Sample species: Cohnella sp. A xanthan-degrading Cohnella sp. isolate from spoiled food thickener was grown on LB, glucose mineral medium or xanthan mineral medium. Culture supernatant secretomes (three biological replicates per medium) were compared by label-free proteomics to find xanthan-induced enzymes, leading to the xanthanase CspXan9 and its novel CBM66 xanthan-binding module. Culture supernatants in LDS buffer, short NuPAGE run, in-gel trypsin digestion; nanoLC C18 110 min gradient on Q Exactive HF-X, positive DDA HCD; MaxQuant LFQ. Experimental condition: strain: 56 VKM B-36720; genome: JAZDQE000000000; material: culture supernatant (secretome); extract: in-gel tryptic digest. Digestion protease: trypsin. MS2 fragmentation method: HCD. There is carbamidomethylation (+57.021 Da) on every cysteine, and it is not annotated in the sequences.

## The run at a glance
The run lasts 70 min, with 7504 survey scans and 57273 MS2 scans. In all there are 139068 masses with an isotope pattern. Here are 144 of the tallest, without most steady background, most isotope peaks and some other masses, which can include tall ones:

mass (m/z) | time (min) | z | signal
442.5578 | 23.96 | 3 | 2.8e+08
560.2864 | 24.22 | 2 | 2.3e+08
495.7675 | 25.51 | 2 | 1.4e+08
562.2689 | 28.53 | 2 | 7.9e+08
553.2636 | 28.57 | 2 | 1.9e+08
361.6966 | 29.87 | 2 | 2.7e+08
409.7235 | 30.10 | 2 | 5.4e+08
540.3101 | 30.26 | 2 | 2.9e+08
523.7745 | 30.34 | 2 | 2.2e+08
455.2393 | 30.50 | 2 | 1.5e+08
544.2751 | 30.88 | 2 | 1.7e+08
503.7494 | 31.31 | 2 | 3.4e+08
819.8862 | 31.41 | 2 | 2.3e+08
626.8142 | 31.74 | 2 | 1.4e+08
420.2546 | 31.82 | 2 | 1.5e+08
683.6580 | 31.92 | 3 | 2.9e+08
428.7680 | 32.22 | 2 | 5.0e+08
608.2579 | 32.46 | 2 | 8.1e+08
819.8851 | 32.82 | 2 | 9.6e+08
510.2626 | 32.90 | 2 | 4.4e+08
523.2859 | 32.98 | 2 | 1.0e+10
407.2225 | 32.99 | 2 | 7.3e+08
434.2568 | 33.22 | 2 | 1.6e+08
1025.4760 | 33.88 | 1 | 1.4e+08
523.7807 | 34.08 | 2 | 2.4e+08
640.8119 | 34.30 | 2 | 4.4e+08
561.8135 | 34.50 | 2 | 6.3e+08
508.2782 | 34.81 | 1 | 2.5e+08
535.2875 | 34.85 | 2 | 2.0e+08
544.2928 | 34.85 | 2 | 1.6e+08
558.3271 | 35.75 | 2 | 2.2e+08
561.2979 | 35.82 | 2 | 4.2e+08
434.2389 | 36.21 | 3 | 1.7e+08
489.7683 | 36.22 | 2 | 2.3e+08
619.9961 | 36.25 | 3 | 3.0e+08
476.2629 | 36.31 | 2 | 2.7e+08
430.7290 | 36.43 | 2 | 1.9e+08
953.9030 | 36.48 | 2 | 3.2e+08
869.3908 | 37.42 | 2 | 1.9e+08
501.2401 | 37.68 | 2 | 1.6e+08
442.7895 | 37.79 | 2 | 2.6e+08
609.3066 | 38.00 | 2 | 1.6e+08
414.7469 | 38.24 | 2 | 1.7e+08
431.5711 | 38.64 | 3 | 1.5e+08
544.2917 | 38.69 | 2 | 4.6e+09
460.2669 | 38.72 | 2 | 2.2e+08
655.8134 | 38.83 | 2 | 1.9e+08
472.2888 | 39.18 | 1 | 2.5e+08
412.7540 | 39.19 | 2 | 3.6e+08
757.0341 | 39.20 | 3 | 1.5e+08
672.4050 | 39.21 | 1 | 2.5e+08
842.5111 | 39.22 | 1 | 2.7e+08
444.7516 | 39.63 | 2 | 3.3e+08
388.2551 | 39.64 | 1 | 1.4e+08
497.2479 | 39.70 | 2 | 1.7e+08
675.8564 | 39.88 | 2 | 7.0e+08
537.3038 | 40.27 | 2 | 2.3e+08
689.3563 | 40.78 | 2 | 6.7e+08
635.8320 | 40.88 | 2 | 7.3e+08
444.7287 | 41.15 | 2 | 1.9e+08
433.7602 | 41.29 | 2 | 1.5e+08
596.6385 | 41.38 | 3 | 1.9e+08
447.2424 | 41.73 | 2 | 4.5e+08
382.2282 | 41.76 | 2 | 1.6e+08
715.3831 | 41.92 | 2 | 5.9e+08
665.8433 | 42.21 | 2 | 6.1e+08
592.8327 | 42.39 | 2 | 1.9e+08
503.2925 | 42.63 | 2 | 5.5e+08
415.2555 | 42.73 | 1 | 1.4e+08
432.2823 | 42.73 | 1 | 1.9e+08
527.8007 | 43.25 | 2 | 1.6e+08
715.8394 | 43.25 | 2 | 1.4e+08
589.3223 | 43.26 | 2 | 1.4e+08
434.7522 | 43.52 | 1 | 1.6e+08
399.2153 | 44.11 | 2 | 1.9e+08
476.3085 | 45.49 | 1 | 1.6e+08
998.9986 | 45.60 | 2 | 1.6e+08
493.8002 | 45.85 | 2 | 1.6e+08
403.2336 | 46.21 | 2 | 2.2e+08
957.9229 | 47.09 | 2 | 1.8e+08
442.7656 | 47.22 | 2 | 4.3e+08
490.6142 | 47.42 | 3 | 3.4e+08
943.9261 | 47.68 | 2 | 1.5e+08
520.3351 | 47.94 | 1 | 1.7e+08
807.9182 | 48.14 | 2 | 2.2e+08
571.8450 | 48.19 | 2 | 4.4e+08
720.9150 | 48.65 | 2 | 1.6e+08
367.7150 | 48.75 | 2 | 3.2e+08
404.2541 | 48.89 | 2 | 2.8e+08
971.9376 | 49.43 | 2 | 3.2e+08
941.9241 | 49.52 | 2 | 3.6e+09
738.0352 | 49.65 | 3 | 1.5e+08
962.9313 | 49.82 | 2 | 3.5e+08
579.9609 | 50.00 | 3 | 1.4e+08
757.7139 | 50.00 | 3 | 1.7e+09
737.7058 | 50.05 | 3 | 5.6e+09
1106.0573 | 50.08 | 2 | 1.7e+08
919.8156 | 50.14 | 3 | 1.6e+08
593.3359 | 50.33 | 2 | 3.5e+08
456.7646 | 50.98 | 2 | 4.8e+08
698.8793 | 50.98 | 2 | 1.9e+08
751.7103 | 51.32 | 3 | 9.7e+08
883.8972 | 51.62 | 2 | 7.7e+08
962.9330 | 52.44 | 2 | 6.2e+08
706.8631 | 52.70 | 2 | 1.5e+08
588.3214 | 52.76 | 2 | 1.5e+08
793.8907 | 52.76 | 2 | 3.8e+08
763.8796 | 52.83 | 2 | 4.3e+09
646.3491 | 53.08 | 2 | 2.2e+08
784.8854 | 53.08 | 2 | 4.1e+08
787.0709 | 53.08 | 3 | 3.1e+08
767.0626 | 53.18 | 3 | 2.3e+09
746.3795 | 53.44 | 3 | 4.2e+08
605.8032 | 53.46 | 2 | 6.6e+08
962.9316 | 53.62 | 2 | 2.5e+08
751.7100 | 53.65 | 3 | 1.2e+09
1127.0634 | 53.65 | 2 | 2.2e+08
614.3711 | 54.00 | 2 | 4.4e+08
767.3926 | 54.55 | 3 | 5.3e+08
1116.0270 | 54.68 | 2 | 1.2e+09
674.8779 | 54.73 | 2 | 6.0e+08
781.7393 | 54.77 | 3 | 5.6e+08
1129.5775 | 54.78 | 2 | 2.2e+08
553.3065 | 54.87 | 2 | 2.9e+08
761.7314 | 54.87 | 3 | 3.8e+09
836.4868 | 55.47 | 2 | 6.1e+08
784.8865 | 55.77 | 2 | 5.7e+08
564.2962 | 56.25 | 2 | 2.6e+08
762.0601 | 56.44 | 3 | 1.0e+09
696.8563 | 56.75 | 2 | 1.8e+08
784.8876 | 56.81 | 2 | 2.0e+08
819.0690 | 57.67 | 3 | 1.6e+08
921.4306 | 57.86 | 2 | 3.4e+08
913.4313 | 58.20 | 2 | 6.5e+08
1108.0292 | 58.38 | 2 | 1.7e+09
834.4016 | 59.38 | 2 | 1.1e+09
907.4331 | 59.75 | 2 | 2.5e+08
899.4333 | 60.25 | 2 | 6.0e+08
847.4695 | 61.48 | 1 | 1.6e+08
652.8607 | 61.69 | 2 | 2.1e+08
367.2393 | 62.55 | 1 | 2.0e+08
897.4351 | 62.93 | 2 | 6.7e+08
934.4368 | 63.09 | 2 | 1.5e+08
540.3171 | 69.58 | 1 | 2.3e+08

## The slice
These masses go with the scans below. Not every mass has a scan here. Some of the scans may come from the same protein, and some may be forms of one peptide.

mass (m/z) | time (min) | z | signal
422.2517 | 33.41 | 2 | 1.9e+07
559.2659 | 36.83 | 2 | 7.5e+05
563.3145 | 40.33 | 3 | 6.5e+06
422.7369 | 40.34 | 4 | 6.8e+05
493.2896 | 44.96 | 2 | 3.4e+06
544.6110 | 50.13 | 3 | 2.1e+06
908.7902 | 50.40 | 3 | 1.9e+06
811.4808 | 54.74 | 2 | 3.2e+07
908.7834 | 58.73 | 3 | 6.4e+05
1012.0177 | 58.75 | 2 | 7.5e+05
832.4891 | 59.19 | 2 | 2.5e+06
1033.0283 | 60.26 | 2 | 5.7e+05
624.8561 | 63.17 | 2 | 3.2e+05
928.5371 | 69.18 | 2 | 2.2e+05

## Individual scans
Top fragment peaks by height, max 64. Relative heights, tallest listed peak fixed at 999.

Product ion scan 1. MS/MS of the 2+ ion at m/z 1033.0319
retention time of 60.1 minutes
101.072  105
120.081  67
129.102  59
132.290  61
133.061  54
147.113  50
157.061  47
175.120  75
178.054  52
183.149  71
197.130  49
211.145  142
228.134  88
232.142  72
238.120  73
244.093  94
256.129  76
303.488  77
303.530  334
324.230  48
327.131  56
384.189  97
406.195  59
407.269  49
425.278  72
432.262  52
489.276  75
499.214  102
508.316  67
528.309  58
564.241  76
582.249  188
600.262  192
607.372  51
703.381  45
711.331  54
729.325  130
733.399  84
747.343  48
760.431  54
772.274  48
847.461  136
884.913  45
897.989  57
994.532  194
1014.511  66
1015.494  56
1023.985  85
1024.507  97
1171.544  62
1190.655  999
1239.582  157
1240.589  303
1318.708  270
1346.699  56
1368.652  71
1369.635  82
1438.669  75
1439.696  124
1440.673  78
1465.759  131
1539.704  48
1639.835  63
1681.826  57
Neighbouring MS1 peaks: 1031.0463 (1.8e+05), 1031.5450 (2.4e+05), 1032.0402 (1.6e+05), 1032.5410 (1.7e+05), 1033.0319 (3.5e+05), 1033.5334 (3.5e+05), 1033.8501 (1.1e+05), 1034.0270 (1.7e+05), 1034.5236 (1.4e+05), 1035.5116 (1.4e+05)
Leading candidate: (+42.01)-GGVQDTFQPVFSGTLGSLGR
Match confidence: 0.85
Other candidates: -
Source protein: NAD(P)/FAD-dependent oxidoreductase (KB449_34315, A0ABT6TT95, Cohnella hashimotonis)
Fragment matches: y12 at 1190.655, y13 at 1318.708, y10 at 994.532, b6 at 600.262, b6-H2O at 582.249, y9 at 847.461, y14 at 1465.759, b7-H2O at 729.325, Imm-Q at 101.072, b5 at 499.214, p-NH3++ at 1024.507, b4 at 384.189, QD internal at 244.093, a3 at 228.134, y14++ at 733.399, b3 at 256.129, y5 at 489.276, y1 at 175.120, b3-H2O at 238.120, y2 at 232.142, Imm-F at 120.081, y16 at 1681.826, y8 at 760.431, y4 at 432.262, PV internal at 197.130, b7 at 747.343, b2 at 157.061

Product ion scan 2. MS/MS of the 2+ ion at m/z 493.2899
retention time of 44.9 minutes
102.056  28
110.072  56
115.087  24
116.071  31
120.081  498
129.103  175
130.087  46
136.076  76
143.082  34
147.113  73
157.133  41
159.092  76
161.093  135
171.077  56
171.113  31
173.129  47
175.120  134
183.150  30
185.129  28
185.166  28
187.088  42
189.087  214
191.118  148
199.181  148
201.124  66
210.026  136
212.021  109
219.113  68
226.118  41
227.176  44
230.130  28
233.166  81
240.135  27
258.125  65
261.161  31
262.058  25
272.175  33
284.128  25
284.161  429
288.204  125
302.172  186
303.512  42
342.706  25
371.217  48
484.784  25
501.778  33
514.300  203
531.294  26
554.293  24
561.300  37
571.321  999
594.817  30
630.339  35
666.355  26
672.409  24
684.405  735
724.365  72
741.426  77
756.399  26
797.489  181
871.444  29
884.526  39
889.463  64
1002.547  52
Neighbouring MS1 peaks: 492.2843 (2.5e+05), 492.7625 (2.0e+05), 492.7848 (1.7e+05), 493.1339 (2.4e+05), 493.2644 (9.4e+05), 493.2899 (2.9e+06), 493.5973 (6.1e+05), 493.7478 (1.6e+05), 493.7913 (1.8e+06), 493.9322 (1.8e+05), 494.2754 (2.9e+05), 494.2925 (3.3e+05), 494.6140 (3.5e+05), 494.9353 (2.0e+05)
Leading candidate: TSIIGPELR
Match confidence: 0.99
Other candidates: -
Source protein: dTDP-4-dehydrorhamnose reductase (KB449_05490, A0ABT6TC38, Cohnella hashimotonis)
Fragment matches: y5 at 571.321, y6 at 684.405, b3-H2O at 284.161, b2 at 189.087, y4 at 514.300, b3 at 302.172, y7 at 797.489, II-CO internal at 199.181, a2 at 161.093, y1 at 175.120, y2 at 288.204, SI internal at 201.124, b2-H2O at 171.077, SI-CO internal at 173.129, II internal at 227.176, y8 at 884.526, IG internal at 171.113, Imm-E at 102.056, y6++ at 342.706, y5-NH3 at 554.293

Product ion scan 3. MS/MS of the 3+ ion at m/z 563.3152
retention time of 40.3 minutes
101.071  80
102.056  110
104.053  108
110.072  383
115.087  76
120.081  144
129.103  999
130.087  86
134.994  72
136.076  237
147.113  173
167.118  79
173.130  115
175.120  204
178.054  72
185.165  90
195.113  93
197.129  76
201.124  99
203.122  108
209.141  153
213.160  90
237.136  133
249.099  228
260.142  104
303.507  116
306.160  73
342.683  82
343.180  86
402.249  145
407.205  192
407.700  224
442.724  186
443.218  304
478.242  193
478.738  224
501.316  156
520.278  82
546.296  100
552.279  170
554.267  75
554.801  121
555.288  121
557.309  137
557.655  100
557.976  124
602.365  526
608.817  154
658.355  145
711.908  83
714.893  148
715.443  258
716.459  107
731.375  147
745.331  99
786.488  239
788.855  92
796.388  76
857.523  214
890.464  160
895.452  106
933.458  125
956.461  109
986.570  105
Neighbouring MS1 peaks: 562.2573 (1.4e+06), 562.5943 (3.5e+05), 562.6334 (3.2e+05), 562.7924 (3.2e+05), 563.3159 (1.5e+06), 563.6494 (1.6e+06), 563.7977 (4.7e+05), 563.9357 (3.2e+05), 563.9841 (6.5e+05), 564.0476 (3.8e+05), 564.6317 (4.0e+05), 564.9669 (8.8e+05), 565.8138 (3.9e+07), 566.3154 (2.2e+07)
Leading candidate: QHLSVHEAAITVINR
Match confidence: 0.99
Other candidates: -
Source protein: NAD(P)/FAD-dependent oxidoreductase (KB449_34315, A0ABT6TT95, Cohnella hashimotonis)
Fragment matches: y5 at 602.365, Imm-H at 110.072, b8-NH3++ at 443.218, y6 at 715.443, y7 at 786.488, b2-NH3 at 249.099, b9-NH3++ at 478.738, b7-NH3++ at 407.700, y8 at 857.523, y1 at 175.120, b9-H2O++ at 478.242, b7-H2O++ at 407.205, b8-H2O++ at 442.724, y4 at 501.316, VH-CO internal at 209.141, y3 at 402.249, p-H2O+++ at 557.309, VH internal at 237.136, LS-CO internal at 173.130, Imm-E at 102.056, b9-NH3 at 956.461, y9 at 986.570, LS internal at 201.124, VI-CO internal at 185.165, VI internal at 213.160, b6-NH3++ at 343.180, y13++ at 711.908, b6-H2O++ at 342.683, a1 at 101.071

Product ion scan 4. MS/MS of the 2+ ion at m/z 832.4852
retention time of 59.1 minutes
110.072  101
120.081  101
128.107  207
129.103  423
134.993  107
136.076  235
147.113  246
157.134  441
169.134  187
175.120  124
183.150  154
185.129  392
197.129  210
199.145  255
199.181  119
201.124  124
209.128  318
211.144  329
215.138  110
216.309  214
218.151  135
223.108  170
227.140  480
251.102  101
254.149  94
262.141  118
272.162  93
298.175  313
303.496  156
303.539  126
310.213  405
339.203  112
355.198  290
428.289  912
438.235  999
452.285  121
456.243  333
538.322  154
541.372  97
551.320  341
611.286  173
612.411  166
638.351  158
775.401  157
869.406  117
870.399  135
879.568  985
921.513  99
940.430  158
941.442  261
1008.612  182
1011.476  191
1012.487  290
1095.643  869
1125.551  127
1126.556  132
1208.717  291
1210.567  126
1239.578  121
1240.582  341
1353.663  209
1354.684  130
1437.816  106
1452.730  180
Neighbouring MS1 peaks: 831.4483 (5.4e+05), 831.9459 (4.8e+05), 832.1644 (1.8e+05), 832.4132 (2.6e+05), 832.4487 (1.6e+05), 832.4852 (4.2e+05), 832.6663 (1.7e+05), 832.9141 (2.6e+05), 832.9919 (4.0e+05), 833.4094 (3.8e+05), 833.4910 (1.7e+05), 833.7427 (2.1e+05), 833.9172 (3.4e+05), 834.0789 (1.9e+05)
Leading candidate: (+42.01)-LAAGTISEPAVALPLAK
Match confidence: 0.85
Other candidates: -
Source protein: NAD(P)/FAD-dependent oxidoreductase (KB449_34315, A0ABT6TT95, Cohnella hashimotonis)
Fragment matches: b5-H2O at 438.235, y9 at 879.568, y4 at 428.289, y11 at 1095.643, b2 at 227.140, AL-CO internal at 157.134, y1-H2O at 129.103, AL internal at 185.129, b6-H2O at 551.320, b5 at 456.243, LP internal at 211.144, b2-H2O at 209.128, b3 at 298.175, y12 at 1208.717, b4 at 355.198, a2 at 199.145, y1 at 147.113, TI-H2O internal at 197.129, a1 at 128.107, y10 at 1008.612, y6 at 612.411, b7-H2O at 638.351, LP-CO internal at 183.150, y2 at 218.151, y2-NH3 at 201.124, PAVAL internal at 452.285, PAVA internal at 339.203, TI internal at 215.138, y5 at 541.372, GTI-H2O internal at 254.149, GTI internal at 272.162

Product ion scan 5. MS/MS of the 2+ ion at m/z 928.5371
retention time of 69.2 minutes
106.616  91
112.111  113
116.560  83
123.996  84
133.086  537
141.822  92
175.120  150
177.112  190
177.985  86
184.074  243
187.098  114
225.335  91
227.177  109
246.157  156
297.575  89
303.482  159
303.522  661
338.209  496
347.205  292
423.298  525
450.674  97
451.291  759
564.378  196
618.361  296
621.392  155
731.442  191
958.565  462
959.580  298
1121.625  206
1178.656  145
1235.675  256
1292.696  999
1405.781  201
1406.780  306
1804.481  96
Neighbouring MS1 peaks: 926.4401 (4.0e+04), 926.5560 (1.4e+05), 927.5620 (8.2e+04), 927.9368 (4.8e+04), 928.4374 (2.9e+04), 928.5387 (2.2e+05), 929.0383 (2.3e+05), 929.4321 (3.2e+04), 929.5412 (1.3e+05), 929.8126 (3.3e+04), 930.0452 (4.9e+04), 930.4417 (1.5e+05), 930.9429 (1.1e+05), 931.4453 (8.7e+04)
Leading candidate: (-17.03)-QILILGGGYGGLLSALTAR
Match confidence: 0.99
Other candidates: -
Source protein: NAD(P)/FAD-dependent oxidoreductase (KB449_34315, A0ABT6TT95, Cohnella hashimotonis)
Fragment matches: y14 at 1292.696, b4 at 451.291, a4 at 423.298, b3 at 338.209, y10 at 958.565, y15 M+1 at 1406.780, y6 at 618.361, y3 at 347.205, y13 at 1235.675, y11 at 1121.625, y15 at 1405.781, b5 at 564.378, y7 at 731.442, y2 at 246.157, b6 at 621.392, y1 at 175.120, y12 at 1178.656, IL internal at 227.177

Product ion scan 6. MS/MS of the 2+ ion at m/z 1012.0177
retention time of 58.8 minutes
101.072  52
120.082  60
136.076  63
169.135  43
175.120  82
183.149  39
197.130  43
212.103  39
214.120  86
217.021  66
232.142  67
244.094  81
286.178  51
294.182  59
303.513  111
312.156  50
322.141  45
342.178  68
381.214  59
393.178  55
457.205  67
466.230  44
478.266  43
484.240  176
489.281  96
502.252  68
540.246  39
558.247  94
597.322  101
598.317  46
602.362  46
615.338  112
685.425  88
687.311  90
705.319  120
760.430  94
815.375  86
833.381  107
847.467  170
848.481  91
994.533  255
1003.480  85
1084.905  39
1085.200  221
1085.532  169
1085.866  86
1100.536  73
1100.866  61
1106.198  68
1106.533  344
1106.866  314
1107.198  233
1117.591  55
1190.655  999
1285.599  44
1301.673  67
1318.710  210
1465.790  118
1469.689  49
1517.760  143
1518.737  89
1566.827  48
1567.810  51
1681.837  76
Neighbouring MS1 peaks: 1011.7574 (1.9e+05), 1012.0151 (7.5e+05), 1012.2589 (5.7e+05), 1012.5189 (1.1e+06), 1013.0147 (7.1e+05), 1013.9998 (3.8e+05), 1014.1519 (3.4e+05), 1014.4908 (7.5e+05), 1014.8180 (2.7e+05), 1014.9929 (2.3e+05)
Against scan 1, this peptide measures about 42.03 Da lighter. The peaks in common include scan 1's y5, y8, y9, y10, y12, y13, y14 and y16. Moved by the same mass: scan 1's b6 to 558.247, b7 to 705.319.
Leading candidate: GGVQDTFQPVFSGTLGSLGR
Match confidence: 0.99
Other candidates: -
Source protein: NAD(P)/FAD-dependent oxidoreductase (KB449_34315, A0ABT6TT95, Cohnella hashimotonis)
Fragment matches: y12 at 1190.655, y10 at 994.533, y13 at 1318.710, y9 at 847.467, b7 at 705.319, y14 at 1465.790, b8 at 833.381, y5 at 489.281, b6 at 558.247, y8 at 760.430, b7-H2O at 687.311, b8-H2O at 815.375, b3 at 214.120, y1 at 175.120, QD internal at 244.094, y16 at 1681.837, b4 at 342.178, y2 at 232.142, y13-NH3 at 1301.673, b5 at 457.205, Imm-F at 120.082, FSGT internal at 393.178, Imm-Q at 101.072, y15 at 1566.827, y6 at 602.362, PV-CO internal at 169.135, PV internal at 197.130, b6-H2O at 540.246

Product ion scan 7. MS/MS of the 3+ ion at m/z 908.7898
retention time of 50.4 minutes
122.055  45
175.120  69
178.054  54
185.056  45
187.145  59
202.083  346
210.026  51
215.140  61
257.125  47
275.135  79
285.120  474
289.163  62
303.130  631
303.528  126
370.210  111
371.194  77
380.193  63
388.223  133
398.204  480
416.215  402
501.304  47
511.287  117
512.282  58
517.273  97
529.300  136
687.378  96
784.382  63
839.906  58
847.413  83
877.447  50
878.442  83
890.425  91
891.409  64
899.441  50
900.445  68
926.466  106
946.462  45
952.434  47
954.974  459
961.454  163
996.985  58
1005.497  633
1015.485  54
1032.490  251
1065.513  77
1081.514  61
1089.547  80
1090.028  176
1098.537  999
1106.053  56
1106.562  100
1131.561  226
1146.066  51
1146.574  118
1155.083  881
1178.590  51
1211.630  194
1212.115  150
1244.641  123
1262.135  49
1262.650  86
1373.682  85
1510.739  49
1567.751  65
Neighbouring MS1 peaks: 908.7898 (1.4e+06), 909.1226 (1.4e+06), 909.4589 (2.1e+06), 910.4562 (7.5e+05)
Leading candidate: SNTIIWTGGVQGHEIVANCGIEVNR
Match confidence: 0.99
Other candidates: -
Source protein: NAD(P)/FAD-dependent oxidoreductase (KB449_34315, A0ABT6TT95, Cohnella hashimotonis)
Fragment matches: y20++ at 1098.537, y21++ at 1155.083, y19++ at 1005.497, b3 at 303.130, b4-H2O at 398.204, b3-H2O at 285.120, y18++ at 954.974, b4 at 416.215, b2 at 202.083, y9 at 1032.490, y10 at 1131.561, y22++ at 1211.630, y20-NH3++ at 1090.028, y8 at 961.454, b5 at 529.300, y11 at 1244.641, y21-NH3++ at 1146.574, b5-H2O at 511.287, y17++ at 926.466, y4 at 517.273, y6 at 687.378, y12 at 1373.682, y7 at 847.413, y20-H2O++ at 1089.547, a3 at 275.135, y1 at 175.120, y14 at 1567.751, y14++ at 784.382, HEI internal at 380.193, y2 at 289.163, TI internal at 215.140, TI-CO internal at 187.145, y15-NH3++ at 839.906, y19-NH3++ at 996.985, y21-H2O++ at 1146.066, y23++ at 1262.135, y13 at 1510.739, a5 at 501.304, y18-NH3++ at 946.462, b2-NH3 at 185.056

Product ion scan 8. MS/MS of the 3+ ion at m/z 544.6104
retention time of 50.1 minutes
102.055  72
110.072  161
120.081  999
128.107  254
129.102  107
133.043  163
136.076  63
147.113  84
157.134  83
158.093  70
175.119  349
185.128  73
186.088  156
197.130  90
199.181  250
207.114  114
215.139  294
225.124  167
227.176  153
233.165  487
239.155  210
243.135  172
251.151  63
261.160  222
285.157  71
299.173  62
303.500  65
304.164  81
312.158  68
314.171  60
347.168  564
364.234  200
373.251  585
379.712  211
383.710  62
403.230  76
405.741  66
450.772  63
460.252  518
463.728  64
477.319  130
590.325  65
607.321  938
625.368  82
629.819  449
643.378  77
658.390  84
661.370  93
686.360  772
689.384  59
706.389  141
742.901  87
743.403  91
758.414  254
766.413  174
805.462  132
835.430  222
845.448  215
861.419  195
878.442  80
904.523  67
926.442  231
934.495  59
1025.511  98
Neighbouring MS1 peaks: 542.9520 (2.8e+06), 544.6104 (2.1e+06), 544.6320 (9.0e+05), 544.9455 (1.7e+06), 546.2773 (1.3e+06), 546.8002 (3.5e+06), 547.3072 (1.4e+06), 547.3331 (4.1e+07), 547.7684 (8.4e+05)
Leading candidate: LIHISSDCVFLGDR
Match confidence: 0.90
Other candidates: -
Source protein: dTDP-4-dehydrorhamnose reductase (KB449_05490, A0ABT6TC38, Cohnella hashimotonis)
Fragment matches: Imm-F at 120.081, y5 at 607.321, y3 at 347.168, y4 at 460.252, FL-CO internal at 233.165, y1 at 175.119, a2 at 199.181, b8 at 926.442, FL internal at 261.160, b3 at 364.234, b7 at 766.413, Imm-C(cam) at 133.043, Imm-H at 110.072, b2 at 227.176, y6 at 706.389, b4 at 477.319, b9 at 1025.511, y5++ at 304.164, y1-NH3 at 158.093, b8++ at 463.728, IH internal at 251.151, b7++ at 383.710

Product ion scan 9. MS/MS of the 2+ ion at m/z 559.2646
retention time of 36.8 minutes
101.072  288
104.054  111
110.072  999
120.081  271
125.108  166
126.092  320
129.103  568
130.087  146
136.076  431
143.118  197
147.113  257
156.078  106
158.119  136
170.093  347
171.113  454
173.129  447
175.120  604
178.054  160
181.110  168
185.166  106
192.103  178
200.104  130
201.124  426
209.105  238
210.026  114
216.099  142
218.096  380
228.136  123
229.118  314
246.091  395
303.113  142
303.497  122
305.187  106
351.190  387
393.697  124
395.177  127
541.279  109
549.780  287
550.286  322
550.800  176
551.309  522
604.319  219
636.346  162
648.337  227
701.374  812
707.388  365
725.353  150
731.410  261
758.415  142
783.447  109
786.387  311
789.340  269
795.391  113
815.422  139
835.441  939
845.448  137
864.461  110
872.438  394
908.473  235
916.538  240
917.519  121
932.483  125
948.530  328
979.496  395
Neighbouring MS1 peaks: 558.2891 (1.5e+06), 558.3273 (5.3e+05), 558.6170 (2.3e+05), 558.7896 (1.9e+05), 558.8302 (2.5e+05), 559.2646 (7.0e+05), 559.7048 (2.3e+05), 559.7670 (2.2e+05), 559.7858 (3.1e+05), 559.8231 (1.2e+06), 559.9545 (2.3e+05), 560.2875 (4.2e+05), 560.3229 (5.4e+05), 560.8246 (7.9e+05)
Leading candidate: NMGNPPFANR
Match confidence: 0.80
Other candidates: -
Source protein: Bacillithiol biosynthesis deacetylase BshB2 (bshB2, A0ABT6TLH7, Cohnella hashimotonis), if the peptide is right
Fragment matches: y6 at 701.374, y1 at 175.120, b2 at 246.091, y8 at 872.438, y6++ at 351.190, a2 at 218.096, Imm-F at 120.081, y5 at 604.319, b3 at 303.113, y7 at 815.422, Imm-M at 104.054

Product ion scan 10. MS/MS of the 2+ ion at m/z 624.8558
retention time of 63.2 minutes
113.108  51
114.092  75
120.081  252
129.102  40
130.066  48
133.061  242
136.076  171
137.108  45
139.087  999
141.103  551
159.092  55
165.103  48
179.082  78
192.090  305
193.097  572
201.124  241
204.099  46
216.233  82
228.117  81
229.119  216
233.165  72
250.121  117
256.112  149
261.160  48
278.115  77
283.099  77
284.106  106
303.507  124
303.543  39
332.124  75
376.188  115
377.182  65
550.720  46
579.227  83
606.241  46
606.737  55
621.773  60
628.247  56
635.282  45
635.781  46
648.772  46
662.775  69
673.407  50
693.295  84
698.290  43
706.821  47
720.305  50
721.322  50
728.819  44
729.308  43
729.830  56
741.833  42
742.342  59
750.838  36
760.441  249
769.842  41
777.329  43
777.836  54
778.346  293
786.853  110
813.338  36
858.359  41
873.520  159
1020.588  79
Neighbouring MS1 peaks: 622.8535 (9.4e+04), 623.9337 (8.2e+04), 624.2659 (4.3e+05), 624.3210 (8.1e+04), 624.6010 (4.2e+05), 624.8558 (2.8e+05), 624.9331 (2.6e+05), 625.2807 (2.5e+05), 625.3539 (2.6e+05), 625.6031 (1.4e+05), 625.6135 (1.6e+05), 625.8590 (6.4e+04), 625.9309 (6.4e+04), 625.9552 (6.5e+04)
Leading candidate: DIFISGLGWIK
Match confidence: 0.90
Other candidates: -
Source protein: Ribosome biogenesis GTPase YqeH (yqeH, A0ABT6TJ17, Cohnella hashimotonis)
Fragment matches: Imm-F at 120.081, y7 at 760.441, a2 at 201.124, b2 at 229.119, y8 at 873.520, b3 at 376.188, y9 at 1020.588, Imm-W at 159.092, y6 at 673.407, y1-H2O at 129.102

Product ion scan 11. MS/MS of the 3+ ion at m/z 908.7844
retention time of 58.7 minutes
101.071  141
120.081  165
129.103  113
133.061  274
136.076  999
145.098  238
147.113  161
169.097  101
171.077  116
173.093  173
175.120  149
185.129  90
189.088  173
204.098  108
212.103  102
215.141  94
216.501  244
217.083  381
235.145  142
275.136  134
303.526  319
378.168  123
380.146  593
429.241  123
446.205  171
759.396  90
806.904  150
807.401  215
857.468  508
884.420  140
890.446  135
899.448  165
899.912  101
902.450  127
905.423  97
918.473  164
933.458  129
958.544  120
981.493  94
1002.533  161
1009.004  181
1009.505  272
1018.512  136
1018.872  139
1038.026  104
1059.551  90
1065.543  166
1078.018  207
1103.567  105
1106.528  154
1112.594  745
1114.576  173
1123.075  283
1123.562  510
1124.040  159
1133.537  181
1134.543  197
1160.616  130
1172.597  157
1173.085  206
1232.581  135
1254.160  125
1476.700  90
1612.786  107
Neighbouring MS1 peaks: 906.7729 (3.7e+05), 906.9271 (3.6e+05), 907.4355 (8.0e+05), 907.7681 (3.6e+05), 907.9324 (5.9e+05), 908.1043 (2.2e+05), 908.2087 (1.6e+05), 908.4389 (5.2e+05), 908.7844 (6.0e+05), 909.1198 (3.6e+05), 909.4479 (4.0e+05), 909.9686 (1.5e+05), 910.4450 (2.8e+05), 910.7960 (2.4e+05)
Leading candidate: TDYVDLYQIHTFDPGTPLEETLR at M+1
Match confidence: 0.90
Other candidates: -
Source protein: Aldo/keto reductase (KB449_09935, A0ABT6THG7, Cohnella hashimotonis)
Fragment matches: Imm-Y at 136.076, y10 at 1112.594, b3 at 380.146, y7 at 857.468, b2 at 217.083, y19++ at 1123.075, y17++ M+1 at 1009.505, y14++ M+1 at 807.401, y17++ at 1009.004, a2 at 189.088, y18++ at 1065.543, Imm-F at 120.081, y16-H2O++ at 918.473, y20++ at 1172.597, y14++ at 806.904, y1 at 175.120, Imm-Q at 101.071, p-H2O+++ at 902.450, DYV internal at 378.168, y7++ at 429.241, y14 at 1612.786, TL internal at 215.141

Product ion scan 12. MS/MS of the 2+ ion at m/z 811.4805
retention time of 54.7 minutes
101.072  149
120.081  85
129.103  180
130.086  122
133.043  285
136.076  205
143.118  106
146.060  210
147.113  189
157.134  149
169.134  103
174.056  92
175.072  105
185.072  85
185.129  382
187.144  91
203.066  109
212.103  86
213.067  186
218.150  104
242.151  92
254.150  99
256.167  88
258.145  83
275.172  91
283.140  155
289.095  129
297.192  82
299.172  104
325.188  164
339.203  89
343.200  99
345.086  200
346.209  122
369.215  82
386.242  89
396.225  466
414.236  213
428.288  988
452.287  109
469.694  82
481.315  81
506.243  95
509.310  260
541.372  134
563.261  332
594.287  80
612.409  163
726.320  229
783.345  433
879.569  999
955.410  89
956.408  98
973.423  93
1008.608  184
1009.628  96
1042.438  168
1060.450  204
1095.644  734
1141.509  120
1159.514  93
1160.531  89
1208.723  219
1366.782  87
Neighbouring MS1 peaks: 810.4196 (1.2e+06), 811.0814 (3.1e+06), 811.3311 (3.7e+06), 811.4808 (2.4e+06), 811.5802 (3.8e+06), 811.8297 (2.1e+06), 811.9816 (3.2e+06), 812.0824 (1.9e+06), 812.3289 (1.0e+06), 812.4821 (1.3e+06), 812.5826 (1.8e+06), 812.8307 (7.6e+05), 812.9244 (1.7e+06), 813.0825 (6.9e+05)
Against scan 4, this peptide measures about 42.01 Da lighter. Shared peaks include that scan's y2, y4, y5, y6, y9, y10, y11 and y12. Moved by the same mass: scan 4's b2 to 185.129, b3 to 256.167, b5 to 414.236.
Leading candidate: LAAGTISEPAVALPLAK
Match confidence: 0.99
Other candidates: -
Source protein: NAD(P)/FAD-dependent oxidoreductase (KB449_34315, A0ABT6TT95, Cohnella hashimotonis)
Fragment matches: y9 at 879.569, y4 at 428.288, y11 at 1095.644, b5-H2O at 396.225, b2 at 185.129, b6-H2O at 509.310, y12 at 1208.723, b5 at 414.236, y1 at 147.113, y10 at 1008.608, y1-H2O at 129.103, y6 at 612.409, a2 at 157.134, y5 at 541.372, y1-NH3 at 130.086, PAVAL internal at 452.287, y2 at 218.150, AGTI internal at 343.200, AVA internal at 242.151, a5 at 386.242, PAVA internal at 339.203, b3 at 256.167

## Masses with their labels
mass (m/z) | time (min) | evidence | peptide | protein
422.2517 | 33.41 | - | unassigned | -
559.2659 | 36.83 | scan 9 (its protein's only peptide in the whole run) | NMGNPPFANR (uncertain) | bshB2, if the peptide is right (rests on one peptide)
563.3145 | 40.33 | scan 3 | QHLSVHEAAITVINR | NAD(P)/FAD-dependent oxidoreductase (A0ABT6TT95)
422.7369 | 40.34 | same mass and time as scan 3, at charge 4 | QHLSVHEAAITVINR | NAD(P)/FAD-dependent oxidoreductase (A0ABT6TT95)
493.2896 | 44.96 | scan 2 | TSIIGPELR | dTDP-4-dehydrorhamnose reductase (A0ABT6TC38)
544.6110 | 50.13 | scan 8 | LIHISSDCVFLGDR | dTDP-4-dehydrorhamnose reductase (A0ABT6TC38)
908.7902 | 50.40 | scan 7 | SNTIIWTGGVQGHEIVANCGIEVNR | NAD(P)/FAD-dependent oxidoreductase (A0ABT6TT95)
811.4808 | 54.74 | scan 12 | LAAGTISEPAVALPLAK | NAD(P)/FAD-dependent oxidoreductase (A0ABT6TT95)
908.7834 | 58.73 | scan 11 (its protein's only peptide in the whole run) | TDYVDLYQIHTFDPGTPLEETLR at M+1 | Aldo/keto reductase (A0ABT6THG7) (rests on one peptide)
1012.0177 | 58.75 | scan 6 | GGVQDTFQPVFSGTLGSLGR | NAD(P)/FAD-dependent oxidoreductase (A0ABT6TT95)
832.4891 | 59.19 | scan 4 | (+42.01)-LAAGTISEPAVALPLAK | NAD(P)/FAD-dependent oxidoreductase (A0ABT6TT95)
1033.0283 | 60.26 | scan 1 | (+42.01)-GGVQDTFQPVFSGTLGSLGR | NAD(P)/FAD-dependent oxidoreductase (A0ABT6TT95)
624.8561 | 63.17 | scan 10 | DIFISGLGWIK | yqeH
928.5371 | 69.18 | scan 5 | (-17.03)-QILILGGGYGGLLSALTAR | NAD(P)/FAD-dependent oxidoreductase (A0ABT6TT95)

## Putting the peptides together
- Scans 1, 3, 4, 5, 6, 7 and 12: 5 peptides of NAD(P)/FAD-dependent oxidoreductase (KB449_34315, A0ABT6TT95, Cohnella hashimotonis). These scans cover residues 4-37, 50-66, 249-273 and 332-351 of its 393 residues.
- Scans 2 and 8: 2 peptides of dTDP-4-dehydrorhamnose reductase (KB449_05490, A0ABT6TC38, Cohnella hashimotonis). These scans cover residues 130-143 and 177-185 of its 305 residues.